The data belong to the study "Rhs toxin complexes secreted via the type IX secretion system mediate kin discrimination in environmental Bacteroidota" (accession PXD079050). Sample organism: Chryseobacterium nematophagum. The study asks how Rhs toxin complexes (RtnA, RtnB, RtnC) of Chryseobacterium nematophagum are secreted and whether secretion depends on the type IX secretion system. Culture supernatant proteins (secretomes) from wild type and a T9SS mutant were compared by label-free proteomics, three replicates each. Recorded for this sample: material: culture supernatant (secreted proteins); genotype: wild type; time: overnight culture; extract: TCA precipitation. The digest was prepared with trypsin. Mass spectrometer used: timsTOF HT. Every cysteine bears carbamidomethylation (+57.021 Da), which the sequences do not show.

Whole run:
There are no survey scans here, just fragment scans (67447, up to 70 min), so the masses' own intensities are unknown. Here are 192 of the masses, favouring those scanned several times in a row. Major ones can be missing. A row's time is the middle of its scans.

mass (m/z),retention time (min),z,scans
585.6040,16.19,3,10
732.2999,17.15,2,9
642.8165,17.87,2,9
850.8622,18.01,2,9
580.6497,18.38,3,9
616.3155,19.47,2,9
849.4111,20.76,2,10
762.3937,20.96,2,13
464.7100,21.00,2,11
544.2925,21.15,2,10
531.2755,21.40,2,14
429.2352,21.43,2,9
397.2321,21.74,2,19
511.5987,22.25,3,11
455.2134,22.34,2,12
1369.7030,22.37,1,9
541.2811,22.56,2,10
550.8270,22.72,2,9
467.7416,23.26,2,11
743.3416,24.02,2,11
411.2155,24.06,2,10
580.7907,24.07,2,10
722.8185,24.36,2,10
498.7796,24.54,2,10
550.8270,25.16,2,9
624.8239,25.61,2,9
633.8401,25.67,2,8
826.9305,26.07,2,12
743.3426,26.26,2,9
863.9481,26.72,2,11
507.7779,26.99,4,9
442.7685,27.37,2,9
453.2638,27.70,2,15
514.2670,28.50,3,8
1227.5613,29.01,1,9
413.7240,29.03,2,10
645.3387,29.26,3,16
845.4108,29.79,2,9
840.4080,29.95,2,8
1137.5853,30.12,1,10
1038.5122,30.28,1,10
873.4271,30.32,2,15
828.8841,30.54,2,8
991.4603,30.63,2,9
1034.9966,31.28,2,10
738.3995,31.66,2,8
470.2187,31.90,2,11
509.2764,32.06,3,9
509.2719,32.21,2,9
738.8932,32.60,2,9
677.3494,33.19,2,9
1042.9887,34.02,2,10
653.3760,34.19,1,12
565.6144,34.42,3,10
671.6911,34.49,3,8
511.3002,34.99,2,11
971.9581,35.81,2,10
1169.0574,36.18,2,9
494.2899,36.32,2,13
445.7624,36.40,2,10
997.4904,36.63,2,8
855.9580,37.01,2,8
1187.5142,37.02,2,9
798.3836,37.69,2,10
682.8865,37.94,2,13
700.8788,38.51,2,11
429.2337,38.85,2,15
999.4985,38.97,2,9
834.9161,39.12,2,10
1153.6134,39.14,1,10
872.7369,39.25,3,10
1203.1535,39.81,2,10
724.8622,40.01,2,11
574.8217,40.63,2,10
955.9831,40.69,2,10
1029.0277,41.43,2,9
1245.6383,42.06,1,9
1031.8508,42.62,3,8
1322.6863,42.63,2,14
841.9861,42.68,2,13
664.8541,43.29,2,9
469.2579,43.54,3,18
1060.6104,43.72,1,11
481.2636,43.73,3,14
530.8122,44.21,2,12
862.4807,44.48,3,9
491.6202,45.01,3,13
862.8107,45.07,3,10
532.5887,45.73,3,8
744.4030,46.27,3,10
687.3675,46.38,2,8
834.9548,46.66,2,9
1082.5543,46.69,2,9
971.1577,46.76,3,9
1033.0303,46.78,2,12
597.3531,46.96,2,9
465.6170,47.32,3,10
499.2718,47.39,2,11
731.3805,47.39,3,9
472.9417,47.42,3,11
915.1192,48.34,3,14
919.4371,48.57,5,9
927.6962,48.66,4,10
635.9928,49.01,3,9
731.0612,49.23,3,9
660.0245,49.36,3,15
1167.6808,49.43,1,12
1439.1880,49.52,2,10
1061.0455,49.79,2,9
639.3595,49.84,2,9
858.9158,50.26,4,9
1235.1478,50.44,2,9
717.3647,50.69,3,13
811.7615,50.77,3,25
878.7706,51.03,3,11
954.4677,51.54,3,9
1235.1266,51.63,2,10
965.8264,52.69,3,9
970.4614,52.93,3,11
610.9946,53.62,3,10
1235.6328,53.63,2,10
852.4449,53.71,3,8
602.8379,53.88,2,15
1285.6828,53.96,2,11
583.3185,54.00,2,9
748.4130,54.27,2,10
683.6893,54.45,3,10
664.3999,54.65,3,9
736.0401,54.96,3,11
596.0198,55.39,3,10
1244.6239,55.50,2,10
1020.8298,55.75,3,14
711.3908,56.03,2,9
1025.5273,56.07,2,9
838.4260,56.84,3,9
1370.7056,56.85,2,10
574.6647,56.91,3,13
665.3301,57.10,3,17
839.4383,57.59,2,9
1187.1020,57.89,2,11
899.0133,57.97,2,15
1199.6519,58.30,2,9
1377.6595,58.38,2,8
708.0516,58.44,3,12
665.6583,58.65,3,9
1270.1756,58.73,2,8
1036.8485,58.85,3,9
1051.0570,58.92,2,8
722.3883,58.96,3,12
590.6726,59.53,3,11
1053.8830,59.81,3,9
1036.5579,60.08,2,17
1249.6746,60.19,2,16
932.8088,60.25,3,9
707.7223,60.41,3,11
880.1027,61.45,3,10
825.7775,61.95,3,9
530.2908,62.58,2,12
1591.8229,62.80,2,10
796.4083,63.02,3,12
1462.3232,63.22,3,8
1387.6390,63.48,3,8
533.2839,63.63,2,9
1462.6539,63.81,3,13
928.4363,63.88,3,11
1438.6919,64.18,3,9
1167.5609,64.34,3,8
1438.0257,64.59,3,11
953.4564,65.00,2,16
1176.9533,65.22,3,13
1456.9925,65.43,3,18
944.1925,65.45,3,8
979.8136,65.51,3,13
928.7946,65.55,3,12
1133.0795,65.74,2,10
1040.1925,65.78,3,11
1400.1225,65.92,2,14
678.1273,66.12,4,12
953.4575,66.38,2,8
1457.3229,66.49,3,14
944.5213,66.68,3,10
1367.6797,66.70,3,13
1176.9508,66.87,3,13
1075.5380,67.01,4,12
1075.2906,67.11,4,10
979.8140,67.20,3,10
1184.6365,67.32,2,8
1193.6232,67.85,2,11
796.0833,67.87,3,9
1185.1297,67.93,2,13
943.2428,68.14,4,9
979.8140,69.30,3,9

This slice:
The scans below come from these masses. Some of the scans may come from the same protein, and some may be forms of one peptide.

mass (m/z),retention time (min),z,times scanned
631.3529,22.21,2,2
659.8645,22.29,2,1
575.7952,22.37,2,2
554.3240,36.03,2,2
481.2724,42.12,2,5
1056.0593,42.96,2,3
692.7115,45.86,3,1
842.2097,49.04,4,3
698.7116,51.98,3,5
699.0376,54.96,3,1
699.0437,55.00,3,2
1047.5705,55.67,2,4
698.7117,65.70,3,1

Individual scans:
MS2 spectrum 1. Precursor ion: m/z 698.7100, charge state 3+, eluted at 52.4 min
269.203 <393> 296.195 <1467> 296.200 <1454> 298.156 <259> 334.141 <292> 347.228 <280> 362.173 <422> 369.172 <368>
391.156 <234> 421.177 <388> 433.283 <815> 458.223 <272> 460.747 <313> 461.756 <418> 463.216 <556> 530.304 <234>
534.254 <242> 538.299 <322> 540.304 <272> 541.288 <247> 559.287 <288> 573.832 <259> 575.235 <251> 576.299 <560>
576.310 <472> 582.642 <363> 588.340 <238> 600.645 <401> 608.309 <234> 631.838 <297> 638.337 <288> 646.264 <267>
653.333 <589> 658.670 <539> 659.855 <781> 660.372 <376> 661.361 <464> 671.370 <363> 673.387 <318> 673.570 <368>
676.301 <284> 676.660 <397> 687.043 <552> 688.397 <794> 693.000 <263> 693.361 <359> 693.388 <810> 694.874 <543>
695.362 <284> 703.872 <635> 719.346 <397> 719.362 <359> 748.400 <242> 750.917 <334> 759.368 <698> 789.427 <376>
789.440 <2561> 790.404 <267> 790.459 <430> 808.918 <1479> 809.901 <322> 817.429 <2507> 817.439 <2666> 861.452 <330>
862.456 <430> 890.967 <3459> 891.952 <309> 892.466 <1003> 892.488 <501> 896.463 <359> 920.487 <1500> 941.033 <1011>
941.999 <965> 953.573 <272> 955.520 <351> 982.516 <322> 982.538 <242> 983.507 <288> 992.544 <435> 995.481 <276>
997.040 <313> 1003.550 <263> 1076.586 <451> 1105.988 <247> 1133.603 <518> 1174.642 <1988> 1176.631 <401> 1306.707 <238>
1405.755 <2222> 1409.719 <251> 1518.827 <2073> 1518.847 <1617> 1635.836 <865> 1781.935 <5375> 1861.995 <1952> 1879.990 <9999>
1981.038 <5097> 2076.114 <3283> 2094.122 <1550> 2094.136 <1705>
Ion assignments: 296.195: b(3)-H2O, 347.228: y(3), 362.173: internal VFD, 460.747: y(8)++, 463.216: internal TVFD, 538.299: b(10)++, 576.299: b(5), 659.855: y(12)++, 671.370: b(6)-H2O, 688.397: y(6), 695.362: b(13)-NH3++, 703.872: b(13)++, 750.917: y(14)-H2O++, 789.440: y(7), 808.918: y(15)-NH3++, 817.429: y(15)++, 890.967: y(16)++, 920.487: y(8), 982.516: y(18)-NH3++, 1133.603: y(10), 1174.642: b(11), 1405.755: y(13), 1518.827: y(14), 1861.995: y(17)-H2O, 1879.990: y(17), 1981.038: y(18), 2094.122: precursor
Proposed peptides: {"LTVFDISGKNVMTQNVTVK": "high"}

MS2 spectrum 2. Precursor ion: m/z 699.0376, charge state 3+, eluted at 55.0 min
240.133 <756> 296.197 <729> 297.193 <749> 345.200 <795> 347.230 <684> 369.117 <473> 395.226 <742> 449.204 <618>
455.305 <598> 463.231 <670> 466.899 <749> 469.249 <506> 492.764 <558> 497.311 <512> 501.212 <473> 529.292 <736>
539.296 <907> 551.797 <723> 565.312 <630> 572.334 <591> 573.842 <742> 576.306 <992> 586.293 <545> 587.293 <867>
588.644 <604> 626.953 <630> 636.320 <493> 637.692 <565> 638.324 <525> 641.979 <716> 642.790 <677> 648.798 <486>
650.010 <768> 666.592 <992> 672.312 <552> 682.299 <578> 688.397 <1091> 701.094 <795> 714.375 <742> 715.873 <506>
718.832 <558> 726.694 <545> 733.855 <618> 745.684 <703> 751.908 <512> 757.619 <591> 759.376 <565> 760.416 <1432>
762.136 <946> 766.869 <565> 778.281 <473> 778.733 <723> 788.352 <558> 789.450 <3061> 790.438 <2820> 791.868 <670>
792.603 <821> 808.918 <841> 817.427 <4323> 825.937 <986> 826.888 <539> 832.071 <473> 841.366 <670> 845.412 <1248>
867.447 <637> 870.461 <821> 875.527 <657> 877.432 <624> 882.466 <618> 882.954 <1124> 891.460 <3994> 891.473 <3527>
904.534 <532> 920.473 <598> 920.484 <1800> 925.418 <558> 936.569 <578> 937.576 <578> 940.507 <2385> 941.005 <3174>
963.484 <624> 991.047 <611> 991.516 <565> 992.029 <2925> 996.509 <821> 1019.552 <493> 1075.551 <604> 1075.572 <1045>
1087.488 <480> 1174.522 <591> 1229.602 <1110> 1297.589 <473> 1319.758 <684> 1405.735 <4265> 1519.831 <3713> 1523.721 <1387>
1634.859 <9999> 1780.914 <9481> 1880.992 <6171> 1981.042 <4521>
Against scan 1, the neutral mass is about 0.98 Da heavier. Shared peaks include scan 1's b(5), y(3), y(6), y(7) and y(8). Moved by the same mass, divided by the ion's charge: scan 1's y(14) to 1519.831, y(16)++ to 891.460, y(17) to 1880.992.
Ion assignments: 296.197: b(3)-H2O, 347.230: y(3), 395.226: y(7)++, 576.306: b(5), 688.397: y(6), 751.908: y(14)-NH3++, 759.376: b(14)-H2O++, 760.416: y(14)++, 789.450: y(7), 808.918: y(15)-H2O++, 882.466: y(16)-H2O++, 882.954: y(16)-NH3++, 891.460: y(16)++, 920.484: y(8), 941.005: y(17)++, 991.516: y(18)++, 1019.552: y(9), 1519.831: y(14), 1634.859: y(15), 1880.992: y(17)
Proposed peptides: {"LTVFDISGKN[Deamidated]VMTQNVTVK": "fairly high"}

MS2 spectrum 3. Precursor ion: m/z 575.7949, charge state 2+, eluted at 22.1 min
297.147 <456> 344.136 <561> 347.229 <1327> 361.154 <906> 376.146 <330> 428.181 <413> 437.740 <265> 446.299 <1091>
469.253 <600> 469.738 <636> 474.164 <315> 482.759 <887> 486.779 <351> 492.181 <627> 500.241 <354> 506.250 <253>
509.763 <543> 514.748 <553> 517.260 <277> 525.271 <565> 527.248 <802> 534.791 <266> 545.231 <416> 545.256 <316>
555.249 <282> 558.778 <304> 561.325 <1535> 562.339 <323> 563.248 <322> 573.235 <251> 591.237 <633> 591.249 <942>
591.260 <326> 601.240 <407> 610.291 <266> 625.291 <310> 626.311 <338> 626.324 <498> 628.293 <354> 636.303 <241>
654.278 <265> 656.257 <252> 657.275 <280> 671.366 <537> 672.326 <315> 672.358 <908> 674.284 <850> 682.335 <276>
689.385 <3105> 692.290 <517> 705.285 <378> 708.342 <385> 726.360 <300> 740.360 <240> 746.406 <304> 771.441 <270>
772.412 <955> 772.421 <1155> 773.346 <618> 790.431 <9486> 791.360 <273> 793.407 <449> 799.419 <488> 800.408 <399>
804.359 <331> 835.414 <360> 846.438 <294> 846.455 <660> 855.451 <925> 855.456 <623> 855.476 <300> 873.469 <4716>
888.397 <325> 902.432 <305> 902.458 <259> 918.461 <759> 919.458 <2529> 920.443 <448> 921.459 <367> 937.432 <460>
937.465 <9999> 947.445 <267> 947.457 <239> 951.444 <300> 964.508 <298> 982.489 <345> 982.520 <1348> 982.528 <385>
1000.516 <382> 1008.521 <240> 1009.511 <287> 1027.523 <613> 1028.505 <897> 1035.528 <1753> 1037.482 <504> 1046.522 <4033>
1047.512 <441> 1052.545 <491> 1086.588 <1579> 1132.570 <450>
Ion assignments: 347.229: y(3), 361.154: b(3), 446.299: y(4), 509.763: y(9)-H2O++, 561.325: y(5), 573.235: b(5)-NH3, 671.366: y(6)-H2O, 672.358: y(6)-NH3, 689.385: y(6), 705.285: b(6), 740.360: b(7)-CH4SO, 772.421: y(7)-H2O, 790.431: y(7), 804.359: b(7), 873.469: y(8)-CH4SO, 919.458: y(8)-H2O, 920.443: y(8)-NH3, 937.465: y(8)
Proposed peptides: {"NVM[Oxidation]TQN[Deamidated]VTVK": "fairly high"}

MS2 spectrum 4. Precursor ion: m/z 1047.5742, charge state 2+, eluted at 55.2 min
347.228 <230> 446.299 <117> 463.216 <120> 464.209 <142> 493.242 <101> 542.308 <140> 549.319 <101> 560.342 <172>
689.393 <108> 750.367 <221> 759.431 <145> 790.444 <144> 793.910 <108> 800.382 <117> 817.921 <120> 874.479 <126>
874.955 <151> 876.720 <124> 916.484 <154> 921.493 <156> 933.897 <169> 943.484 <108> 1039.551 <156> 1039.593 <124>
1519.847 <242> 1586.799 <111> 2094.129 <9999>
Ion assignments: 347.228: y(3), 446.299: y(4), 560.342: y(5), 689.393: b(6), 916.484: b(17)-NH3++, 2094.129: precursor
Proposed peptides: {"LTVFDISGKNVMTQNVTVK": "low"}

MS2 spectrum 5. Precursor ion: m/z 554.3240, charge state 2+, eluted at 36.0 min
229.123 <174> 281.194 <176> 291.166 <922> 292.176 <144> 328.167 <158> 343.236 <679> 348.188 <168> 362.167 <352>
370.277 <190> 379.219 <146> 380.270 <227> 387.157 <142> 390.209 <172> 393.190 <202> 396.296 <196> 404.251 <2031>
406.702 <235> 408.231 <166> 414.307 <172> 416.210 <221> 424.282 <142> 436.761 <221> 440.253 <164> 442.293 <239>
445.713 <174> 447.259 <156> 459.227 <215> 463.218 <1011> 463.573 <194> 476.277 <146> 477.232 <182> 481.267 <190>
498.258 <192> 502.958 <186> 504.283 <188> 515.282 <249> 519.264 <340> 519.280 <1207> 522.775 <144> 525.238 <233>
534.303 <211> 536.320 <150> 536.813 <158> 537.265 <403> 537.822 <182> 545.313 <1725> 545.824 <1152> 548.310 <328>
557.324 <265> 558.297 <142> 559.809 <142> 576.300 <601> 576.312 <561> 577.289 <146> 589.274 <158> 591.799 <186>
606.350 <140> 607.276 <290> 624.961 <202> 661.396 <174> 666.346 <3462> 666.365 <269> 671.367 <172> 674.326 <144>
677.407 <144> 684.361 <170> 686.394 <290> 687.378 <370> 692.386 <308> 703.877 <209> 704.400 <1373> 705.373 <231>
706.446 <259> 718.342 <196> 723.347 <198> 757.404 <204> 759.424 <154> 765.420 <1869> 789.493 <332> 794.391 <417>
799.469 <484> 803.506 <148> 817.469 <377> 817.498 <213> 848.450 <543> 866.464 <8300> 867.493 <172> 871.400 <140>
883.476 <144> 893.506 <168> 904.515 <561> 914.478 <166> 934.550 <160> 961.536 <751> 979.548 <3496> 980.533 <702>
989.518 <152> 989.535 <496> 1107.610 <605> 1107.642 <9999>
Ion assignments: 291.166: y(3), 343.236: b(3), 404.251: y(4), 463.218: internal TVFD, 481.267: b(9)++, 519.280: y(5), 666.346: y(6), 686.394: b(6)-H2O, 687.378: b(6)-NH3, 704.400: b(6), 765.420: y(7), 799.469: b(7)-H2O, 848.450: y(8)-H2O, 866.464: y(8), 904.515: b(8), 961.536: b(9), 979.548: y(9), 1107.642: precursor
Proposed peptides: {"KLTVFDISGK": "high"}

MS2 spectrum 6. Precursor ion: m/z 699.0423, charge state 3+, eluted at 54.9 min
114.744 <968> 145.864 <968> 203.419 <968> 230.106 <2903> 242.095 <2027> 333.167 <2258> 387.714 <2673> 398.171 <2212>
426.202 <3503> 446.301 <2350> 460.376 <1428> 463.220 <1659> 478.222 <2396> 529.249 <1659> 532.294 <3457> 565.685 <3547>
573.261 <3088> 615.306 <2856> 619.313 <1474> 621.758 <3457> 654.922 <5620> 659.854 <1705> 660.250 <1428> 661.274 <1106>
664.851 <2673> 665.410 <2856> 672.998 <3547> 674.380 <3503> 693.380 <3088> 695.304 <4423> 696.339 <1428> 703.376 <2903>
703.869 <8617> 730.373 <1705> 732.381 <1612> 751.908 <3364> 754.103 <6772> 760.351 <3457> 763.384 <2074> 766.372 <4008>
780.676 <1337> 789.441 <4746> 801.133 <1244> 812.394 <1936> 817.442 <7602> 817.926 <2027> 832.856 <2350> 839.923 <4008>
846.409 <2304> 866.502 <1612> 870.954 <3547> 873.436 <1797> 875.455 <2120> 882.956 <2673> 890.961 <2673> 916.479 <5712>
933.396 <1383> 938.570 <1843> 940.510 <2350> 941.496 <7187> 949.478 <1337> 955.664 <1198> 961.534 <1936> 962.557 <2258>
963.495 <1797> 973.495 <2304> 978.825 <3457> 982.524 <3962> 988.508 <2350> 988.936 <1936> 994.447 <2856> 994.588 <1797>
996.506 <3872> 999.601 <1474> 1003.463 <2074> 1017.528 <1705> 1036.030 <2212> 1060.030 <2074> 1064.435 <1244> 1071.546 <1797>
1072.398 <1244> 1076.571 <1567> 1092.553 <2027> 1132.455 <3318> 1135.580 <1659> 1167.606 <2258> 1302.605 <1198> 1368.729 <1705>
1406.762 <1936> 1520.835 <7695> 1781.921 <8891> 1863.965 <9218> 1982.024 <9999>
Ion assignments: none
Proposed peptides: unassigned

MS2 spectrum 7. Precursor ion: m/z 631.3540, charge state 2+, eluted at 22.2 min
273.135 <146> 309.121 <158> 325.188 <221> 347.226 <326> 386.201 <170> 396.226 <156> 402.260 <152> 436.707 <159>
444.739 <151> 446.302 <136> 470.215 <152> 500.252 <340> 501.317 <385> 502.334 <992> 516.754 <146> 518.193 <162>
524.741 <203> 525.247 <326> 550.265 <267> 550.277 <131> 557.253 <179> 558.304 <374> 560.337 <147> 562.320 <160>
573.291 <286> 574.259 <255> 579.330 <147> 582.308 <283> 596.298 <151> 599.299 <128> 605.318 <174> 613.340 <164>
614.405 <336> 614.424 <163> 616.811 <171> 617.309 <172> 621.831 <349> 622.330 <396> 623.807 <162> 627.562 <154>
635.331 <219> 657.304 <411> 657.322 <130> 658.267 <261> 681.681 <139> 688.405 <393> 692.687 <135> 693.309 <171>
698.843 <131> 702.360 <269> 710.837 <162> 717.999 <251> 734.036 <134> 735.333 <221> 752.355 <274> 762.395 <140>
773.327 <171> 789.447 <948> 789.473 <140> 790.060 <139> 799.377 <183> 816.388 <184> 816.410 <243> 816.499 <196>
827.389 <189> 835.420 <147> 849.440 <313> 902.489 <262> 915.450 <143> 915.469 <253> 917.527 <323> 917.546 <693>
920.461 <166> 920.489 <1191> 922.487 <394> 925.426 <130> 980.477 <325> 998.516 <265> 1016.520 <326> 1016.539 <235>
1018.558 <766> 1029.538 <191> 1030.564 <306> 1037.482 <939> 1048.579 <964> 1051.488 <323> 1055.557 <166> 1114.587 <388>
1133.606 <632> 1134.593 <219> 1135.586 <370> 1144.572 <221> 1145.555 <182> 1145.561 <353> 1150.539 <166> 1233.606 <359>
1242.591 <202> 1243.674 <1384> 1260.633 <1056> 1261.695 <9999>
Against scan 1, the neutral mass is about 832.41 Da lighter. Shared peaks include that scan's y(3), y(6), y(7), y(8) and y(10).
Ion assignments: 325.188: b(3)-NH3, 347.226: y(3), 446.302: y(4), 500.252: b(9)-NH3++, 558.304: b(10)++, 560.337: y(5), 688.405: y(6), 702.360: b(6), 789.447: y(7), 799.377: b(7)-NH3, 816.410: b(7), 902.489: y(8)-H2O, 915.469: b(8), 920.489: y(8), 998.516: b(9)-H2O, 1016.520: b(9), 1133.606: y(10), 1261.695: precursor
Proposed peptides: {"KNVMTQNVTVK": "high"}

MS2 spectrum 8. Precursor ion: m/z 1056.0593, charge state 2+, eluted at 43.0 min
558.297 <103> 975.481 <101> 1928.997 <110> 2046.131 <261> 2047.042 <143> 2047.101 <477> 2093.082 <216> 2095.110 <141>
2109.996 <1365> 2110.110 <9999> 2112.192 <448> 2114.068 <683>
Ion assignments: 558.297: b(5)-H2O
Proposed peptides: {"LTVFDISGKNVM[Oxidation]TQ[Deamidated]NVTVK": "very low", "LTVFDISGKNVM[Oxidation]TQN[Deamidated]VTVK": "very low", "LTVFDISGKN[Deamidated]VM[Oxidation]TQNVTVK": "very low"}
The doubt is over which residue is modified.

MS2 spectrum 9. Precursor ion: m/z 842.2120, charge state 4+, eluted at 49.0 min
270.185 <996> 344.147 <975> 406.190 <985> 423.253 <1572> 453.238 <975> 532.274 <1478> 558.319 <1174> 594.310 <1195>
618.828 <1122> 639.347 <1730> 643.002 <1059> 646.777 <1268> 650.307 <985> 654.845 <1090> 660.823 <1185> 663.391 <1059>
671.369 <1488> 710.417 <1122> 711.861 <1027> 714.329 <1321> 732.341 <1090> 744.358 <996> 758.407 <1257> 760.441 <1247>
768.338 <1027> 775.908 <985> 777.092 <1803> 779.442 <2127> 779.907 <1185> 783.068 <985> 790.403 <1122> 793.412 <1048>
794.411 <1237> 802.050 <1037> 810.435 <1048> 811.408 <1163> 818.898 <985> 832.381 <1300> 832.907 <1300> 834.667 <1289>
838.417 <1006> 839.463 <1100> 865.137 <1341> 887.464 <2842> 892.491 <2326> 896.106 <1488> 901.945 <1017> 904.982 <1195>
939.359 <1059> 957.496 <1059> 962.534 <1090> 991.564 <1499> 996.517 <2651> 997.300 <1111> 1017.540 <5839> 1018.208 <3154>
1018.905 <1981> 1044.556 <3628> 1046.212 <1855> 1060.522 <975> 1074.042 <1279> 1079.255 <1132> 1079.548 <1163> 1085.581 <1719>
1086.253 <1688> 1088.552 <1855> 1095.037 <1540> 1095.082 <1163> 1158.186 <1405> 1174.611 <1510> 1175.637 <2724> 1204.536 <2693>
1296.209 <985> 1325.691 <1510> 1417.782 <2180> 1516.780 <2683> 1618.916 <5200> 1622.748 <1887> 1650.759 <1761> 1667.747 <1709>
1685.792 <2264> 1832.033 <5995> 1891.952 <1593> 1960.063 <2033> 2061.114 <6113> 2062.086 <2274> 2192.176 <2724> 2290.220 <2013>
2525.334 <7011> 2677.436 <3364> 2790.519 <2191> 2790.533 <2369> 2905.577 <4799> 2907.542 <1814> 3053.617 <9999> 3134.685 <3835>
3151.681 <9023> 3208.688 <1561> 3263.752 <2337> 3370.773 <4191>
Compared with scan 1, this peptide measures about 1271.71 Da heavier. Shifted by that mass: scan 1's y(3) to 1618.916 (y(14) here), y(7) to 2061.114 (y(18) here), y(8) to 2192.176 (y(19) here), y(13) to 2677.436 (y(24) here), y(14) to 2790.519 (y(25) here).
Ion assignments: 423.253: y(3), 671.369: b(6)-H2O, 758.407: b(7)-H2O, 892.491: y(7), 991.564: y(8), 1018.208: y(27)+++, 1516.780: b(14)-H2O, 1618.916: y(14), 1832.033: y(16), 1960.063: y(17), 2061.114: y(18), 2192.176: y(19), 2677.436: y(24), 2790.519: y(25), 2905.577: y(26), 3134.685: y(28)-NH3, 3151.681: y(28)
Proposed peptides: {"LTVFDISGKNVMTQNVTVKEGIVNQQVYLK": "fairly high"}

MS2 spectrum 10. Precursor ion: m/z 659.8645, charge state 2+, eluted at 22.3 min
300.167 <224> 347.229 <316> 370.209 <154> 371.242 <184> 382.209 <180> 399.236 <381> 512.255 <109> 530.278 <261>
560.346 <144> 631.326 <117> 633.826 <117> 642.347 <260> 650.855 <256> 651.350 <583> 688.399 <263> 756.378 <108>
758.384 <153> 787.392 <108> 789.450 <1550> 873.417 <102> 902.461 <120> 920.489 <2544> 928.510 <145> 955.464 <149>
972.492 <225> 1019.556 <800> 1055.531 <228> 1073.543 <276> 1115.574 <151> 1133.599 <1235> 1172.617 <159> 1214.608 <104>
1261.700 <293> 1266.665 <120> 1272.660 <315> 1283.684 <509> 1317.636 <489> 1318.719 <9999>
Relative to scan 7, this peptide measures about 57.02 Da heavier. Shared peaks include scan 7's y(3), y(5), y(6), y(7), y(8) and y(10). Moved by the same mass: that scan's b(7) to 873.417 (b(8) here), b(8) to 972.492 (b(9) here), b(9) to 1073.543 (b(10) here).
Ion assignments: 300.167: b(3), 347.229: y(3), 371.242: a(4), 382.209: b(4)-NH3, 399.236: b(4), 530.278: b(5), 560.346: y(5), 631.326: b(6), 650.855: precursor-H2O++, 651.350: precursor-NH3++, 688.399: y(6), 789.450: y(7), 873.417: b(8), 920.489: y(8), 955.464: b(9)-NH3, 972.492: b(9), 1019.556: y(9), 1055.531: b(10)-H2O, 1073.543: b(10), 1133.599: y(10), 1172.617: b(11), 1261.700: y(11), 1318.719: precursor
Proposed peptides: {"GKNVMTQNVTVK": "high"}

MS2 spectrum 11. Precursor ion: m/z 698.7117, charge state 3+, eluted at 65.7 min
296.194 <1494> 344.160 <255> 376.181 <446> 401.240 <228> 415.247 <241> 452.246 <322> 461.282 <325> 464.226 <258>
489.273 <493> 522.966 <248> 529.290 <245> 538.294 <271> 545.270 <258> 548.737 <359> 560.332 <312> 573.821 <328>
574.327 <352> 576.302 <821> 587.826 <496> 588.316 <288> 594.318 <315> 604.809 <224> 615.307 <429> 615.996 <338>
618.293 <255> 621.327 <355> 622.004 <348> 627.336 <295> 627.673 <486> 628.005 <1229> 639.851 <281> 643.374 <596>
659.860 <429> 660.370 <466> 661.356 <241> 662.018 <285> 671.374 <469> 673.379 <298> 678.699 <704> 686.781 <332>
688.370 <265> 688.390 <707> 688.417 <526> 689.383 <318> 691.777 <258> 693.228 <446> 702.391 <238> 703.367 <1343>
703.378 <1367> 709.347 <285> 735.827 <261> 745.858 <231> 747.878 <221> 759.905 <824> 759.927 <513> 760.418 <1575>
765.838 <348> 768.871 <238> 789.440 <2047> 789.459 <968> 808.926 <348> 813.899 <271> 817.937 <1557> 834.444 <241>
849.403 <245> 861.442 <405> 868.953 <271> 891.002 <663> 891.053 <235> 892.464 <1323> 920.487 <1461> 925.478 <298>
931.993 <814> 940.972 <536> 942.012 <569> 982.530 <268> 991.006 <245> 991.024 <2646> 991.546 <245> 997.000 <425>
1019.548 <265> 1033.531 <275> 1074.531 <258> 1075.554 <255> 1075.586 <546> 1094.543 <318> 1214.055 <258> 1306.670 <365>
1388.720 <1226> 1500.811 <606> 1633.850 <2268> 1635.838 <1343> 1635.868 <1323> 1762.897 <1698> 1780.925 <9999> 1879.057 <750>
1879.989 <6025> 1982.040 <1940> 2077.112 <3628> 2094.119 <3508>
Same precursor as scan 1, but 13 min later. Shared peaks include scan 1's b(5), b(10)++, y(6), y(7), y(8), y(12)++ and y(17).
Ion assignments: 296.194: b(3)-H2O, 461.282: b(4), 529.290: b(10)-H2O++, 538.294: b(10)++, 560.332: y(5), 576.302: b(5), 587.826: b(11)++, 627.336: y(17)+++, 627.673: y(17)+++ 13C, 659.860: y(12)++, 671.374: b(6)-H2O, 688.390: y(6), 689.383: b(6), 703.378: y(13)++, 759.927: y(14)++, 789.440: y(7), 808.926: y(15)-NH3++, 920.487: y(8), 931.993: y(17)-NH3++, 982.530: y(18)-NH3++, 991.024: y(18)++, 1019.548: y(9), 1075.586: b(10), 1388.720: b(13)-H2O, 1500.811: y(14)-H2O, 1633.850: y(15), 1762.897: y(16)-H2O, 1780.925: y(16), 1879.989: y(17), 2094.119: precursor
Proposed peptides: {"LTVFDISGKNVMTQNVTVK": "high"}

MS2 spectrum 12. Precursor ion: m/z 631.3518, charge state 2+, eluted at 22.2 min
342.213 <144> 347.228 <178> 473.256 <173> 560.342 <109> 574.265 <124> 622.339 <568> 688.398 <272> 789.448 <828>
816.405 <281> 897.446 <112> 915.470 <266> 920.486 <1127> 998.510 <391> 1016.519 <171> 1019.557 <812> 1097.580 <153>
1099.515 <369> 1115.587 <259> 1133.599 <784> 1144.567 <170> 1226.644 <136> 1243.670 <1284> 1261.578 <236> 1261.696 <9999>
Same precursor as scan 7 and at about the same time. Recurring here: scan 7's b(8), b(9), y(3), y(5), y(6), y(7), y(8) and y(10).
Ion assignments: 342.213: b(3), 347.228: y(3), 473.256: b(4), 560.342: y(5), 622.339: precursor-H2O++, 688.398: y(6), 789.448: y(7), 816.405: b(7), 915.470: b(8), 920.486: y(8), 998.510: b(9)-H2O, 1016.519: b(9), 1019.557: y(9), 1097.580: b(10)-H2O, 1115.587: b(10), 1133.599: y(10), 1261.696: precursor
Proposed peptides: {"KNVMTQNVTVK": "high"}

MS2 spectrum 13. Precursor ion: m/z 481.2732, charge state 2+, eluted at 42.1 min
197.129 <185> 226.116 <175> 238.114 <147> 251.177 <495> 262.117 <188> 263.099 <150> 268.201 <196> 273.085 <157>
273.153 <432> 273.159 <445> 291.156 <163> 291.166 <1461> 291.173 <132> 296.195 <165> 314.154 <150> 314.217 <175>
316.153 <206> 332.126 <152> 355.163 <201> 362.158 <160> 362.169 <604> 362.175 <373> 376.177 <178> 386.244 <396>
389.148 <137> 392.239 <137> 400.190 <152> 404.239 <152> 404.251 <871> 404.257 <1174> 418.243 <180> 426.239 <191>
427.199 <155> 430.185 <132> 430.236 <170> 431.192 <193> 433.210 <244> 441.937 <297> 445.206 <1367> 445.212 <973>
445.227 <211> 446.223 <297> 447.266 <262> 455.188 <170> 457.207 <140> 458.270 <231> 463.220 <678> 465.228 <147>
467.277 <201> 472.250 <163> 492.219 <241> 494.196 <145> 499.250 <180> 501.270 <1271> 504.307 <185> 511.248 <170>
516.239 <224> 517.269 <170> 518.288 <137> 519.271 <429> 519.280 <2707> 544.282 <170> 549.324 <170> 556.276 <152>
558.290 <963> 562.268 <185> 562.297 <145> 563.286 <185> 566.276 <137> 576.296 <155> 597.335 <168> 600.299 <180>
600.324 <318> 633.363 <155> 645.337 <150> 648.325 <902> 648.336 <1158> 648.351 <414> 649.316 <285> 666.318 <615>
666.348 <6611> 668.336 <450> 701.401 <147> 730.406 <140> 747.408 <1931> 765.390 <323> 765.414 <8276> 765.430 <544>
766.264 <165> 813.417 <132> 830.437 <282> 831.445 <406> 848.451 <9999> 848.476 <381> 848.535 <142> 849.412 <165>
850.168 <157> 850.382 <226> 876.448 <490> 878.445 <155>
Against scan 5, the neutral mass is about 146.10 Da lighter. Recurring here: scan 5's y(3), y(4), y(5), y(6) and y(7). Shifted by that mass: that scan's b(3) to 197.129 (b(2) here), b(6) to 558.290 (b(5) here).
Ion assignments: 197.129: b(2), 268.201: a(3), 273.159: y(3)-H2O, 291.166: y(3), 296.195: b(3), 316.153: internal DIS, 362.169: internal VFD, 386.244: y(4)-H2O, 404.251: y(4), 445.206: internal T[Dehydrated]VFD, 463.220: internal FDIS, 501.270: y(5)-H2O, 519.280: y(5), 558.290: b(5), 648.336: y(6)-H2O, 649.316: y(6)-NH3, 666.348: y(6), 747.408: y(7)-H2O, 765.414: y(7), 830.437: y(8)-H2O, 848.451: y(8)
Proposed peptides: {"LT[Dehydrated]VFDISGK": "fairly high"}

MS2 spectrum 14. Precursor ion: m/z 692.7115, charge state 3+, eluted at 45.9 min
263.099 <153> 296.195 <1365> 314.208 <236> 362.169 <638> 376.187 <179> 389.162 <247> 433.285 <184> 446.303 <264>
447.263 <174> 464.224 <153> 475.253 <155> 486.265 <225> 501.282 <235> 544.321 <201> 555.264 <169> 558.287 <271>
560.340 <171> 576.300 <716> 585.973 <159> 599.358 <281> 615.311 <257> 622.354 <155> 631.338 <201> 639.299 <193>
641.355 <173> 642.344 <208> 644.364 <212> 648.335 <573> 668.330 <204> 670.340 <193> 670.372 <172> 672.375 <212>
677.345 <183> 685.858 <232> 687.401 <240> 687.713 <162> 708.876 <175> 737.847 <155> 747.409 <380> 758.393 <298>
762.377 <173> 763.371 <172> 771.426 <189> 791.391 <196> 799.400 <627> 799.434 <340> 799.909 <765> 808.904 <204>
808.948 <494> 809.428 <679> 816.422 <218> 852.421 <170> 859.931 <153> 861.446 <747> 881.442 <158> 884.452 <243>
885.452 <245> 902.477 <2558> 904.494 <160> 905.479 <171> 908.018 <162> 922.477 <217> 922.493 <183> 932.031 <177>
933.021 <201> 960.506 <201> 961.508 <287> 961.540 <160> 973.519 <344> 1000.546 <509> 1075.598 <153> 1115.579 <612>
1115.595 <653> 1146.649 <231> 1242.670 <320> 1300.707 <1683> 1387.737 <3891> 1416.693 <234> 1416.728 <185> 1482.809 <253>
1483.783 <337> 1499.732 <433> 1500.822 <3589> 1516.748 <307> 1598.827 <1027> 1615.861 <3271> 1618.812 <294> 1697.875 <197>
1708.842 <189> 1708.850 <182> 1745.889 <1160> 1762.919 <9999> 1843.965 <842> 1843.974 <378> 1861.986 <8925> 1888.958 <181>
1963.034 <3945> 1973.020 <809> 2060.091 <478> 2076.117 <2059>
Relative to scan 1, this peptide measures about 18.00 Da lighter. Recurring here: scan 1's b(5). Shifted by that mass: that scan's y(7) to 771.426, y(8) to 902.477, y(10) to 1115.595, y(13) to 1387.737, y(14) to 1500.822.
Ion assignments: 296.195: b(3)-H2O, 314.208: b(3), 362.169: internal VFD, 376.187: internal FDI, 446.303: y(4), 475.253: internal VFDI, 501.282: y(9)++, 558.287: y(10)++, 560.340: y(5), 576.300: b(5), 622.354: y(11)++, 642.344: y(12)-NH3++, 685.858: b(13)-H2O++, 771.426: y(7), 799.434: y(15)-H2O++, 799.909: y(15)-NH3++, 884.452: y(8)-H2O, 885.452: y(8)-NH3, 902.477: y(8), 922.493: y(17)-H2O++, 961.540: b(9), 973.519: y(18)-NH3++, 1075.598: b(10), 1115.595: y(10), 1300.707: y(12), 1387.737: y(13), 1482.809: y(14)-H2O, 1483.783: y(14)-NH3, 1499.732: b(14)-NH3, 1500.822: y(14), 1598.827: y(15)-NH3, 1615.861: y(15), 1745.889: y(16)-NH3, 1762.919: y(16), 1843.974: y(17)-H2O, 1861.986: y(17), 1963.034: y(18), 2076.117: precursor
Proposed peptides: {"LTVFDISGKNVMT[Dehydrated]QNVTVK": "medium"}

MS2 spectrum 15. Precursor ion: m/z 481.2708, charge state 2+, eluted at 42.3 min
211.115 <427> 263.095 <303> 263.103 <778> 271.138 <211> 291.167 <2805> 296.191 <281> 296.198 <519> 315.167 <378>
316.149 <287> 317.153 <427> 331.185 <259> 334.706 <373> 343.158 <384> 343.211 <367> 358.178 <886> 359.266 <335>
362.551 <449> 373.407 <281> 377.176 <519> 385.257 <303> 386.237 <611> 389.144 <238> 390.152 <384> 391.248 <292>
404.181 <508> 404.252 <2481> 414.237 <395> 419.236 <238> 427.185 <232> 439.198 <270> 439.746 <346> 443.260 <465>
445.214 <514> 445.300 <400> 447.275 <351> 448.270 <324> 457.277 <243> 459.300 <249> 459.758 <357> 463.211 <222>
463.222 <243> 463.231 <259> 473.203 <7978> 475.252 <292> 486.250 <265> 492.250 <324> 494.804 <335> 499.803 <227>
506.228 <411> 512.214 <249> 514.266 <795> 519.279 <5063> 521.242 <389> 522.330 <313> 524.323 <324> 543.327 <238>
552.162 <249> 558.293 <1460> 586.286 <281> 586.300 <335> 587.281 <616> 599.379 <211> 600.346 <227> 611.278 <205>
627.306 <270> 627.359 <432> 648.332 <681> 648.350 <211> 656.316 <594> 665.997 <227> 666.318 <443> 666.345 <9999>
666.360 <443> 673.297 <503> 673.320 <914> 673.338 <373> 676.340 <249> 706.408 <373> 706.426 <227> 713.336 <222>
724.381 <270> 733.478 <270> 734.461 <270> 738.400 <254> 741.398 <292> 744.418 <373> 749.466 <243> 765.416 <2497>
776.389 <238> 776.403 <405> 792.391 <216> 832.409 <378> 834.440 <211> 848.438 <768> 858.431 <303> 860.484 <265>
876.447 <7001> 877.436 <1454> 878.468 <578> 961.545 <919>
The same precursor as scan 13 and at about the same time. Shared peaks include scan 13's b(3), b(5), y(3), y(4), y(5), y(6) and y(7).
Ion assignments: 291.167: y(3), 296.198: b(3), 316.149: internal DIS, 386.237: y(4)-H2O, 404.252: y(4), 443.260: b(4), 463.222: internal FDIS, 519.279: y(5), 558.293: b(5), 648.332: y(6)-H2O, 666.345: y(6), 765.416: y(7)
Proposed peptides: {"LT[Dehydrated]VFDISGK": "fairly high"}

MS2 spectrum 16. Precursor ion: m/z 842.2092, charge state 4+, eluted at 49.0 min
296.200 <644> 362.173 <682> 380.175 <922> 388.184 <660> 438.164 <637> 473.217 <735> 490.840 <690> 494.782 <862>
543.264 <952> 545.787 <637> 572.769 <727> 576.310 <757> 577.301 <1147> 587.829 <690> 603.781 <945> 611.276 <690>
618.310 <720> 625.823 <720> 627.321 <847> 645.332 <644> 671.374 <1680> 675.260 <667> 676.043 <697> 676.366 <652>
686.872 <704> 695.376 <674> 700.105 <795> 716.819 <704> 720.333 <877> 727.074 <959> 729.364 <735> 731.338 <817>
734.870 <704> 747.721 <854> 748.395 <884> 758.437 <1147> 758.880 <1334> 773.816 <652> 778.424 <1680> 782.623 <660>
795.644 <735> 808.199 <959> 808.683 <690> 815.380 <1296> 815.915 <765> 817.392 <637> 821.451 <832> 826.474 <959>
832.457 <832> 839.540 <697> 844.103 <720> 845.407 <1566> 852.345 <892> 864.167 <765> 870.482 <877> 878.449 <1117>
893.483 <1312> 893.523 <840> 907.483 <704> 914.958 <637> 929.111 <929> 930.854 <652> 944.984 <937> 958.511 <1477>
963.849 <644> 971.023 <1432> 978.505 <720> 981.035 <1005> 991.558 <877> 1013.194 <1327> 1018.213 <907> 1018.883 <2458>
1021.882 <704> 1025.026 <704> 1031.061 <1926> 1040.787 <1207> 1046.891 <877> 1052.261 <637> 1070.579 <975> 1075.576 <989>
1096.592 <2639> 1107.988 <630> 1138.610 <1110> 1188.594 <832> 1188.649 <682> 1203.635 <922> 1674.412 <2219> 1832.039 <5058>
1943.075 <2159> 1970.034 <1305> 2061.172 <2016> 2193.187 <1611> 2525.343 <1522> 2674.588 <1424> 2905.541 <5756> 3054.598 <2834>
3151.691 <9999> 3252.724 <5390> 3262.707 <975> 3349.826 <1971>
Same precursor as scan 9 and at about the same time. Recurring here: scan 9's y(8), y(16), y(26), y(27)+++ and y(28).
Ion assignments: 296.200: b(3)-H2O, 362.173: internal VFD, 576.310: b(5), 587.829: b(11)++, 671.374: b(6)-H2O, 758.880: b(14)-H2O++, 815.915: b(15)-H2O++, 930.854: y(25)+++, 991.558: y(8), 1018.213: y(27)+++, 1031.061: y(18)++, 1075.576: b(10), 1096.592: y(19)++, 1832.039: y(16), 1943.075: y(17)-NH3, 2061.172: y(18), 2905.541: y(26), 3151.691: y(28), 3252.724: y(29)
Proposed peptides: {"LTVFDISGKNVMTQNVTVKEGIVNQQVYLK": "fairly high"}

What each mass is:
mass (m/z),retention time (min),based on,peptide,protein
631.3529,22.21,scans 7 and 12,KNVMTQNVTVK,T9SS C-terminal target domain-containing protein (A0A3M7LGI3)
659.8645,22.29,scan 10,GKNVMTQNVTVK,T9SS C-terminal target domain-containing protein (A0A3M7LGI3)
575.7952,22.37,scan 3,NVM[Oxidation]TQN[Deamidated]VTVK,T9SS C-terminal target domain-containing protein (A0A3M7LGI3)
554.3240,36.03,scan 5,KLTVFDISGK,T9SS C-terminal target domain-containing protein (A0A3M7LGI3)
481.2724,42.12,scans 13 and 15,LT[Dehydrated]VFDISGK,T9SS C-terminal target domain-containing protein (A0A3M7LGI3)
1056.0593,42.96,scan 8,LTVFDISGKNVM[Oxidation]TQ[Deamidated]NVTVK (only a guess),"T9SS C-terminal target domain-containing protein (A0A3M7LGI3), if the peptide is right"
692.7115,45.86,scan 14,LTVFDISGKNVMT[Dehydrated]QNVTVK (uncertain),"T9SS C-terminal target domain-containing protein (A0A3M7LGI3), if the peptide is right"
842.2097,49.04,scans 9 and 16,LTVFDISGKNVMTQNVTVKEGIVNQQVYLK,T9SS C-terminal target domain-containing protein (A0A3M7LGI3)
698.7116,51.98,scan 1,LTVFDISGKNVMTQNVTVK,T9SS C-terminal target domain-containing protein (A0A3M7LGI3)
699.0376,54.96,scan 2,LTVFDISGKN[Deamidated]VMTQNVTVK,T9SS C-terminal target domain-containing protein (A0A3M7LGI3)
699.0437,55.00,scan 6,unlabelled,-
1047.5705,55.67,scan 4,LTVFDISGKNVMTQNVTVK (uncertain),"T9SS C-terminal target domain-containing protein (A0A3M7LGI3), if the peptide is right"
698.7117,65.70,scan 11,LTVFDISGKNVMTQNVTVK,T9SS C-terminal target domain-containing protein (A0A3M7LGI3)

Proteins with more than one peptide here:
- Scans 1, 2, 3, 5, 7, 9, 10, 11, 12, 13, 15 and 16: 7 peptides of T9SS C-terminal target domain-containing protein (D1632_00030, A0A3M7LGI3). These scans cover residues 330-360 of its 388 residues. Scans 4, 8 and 14 may belong here too.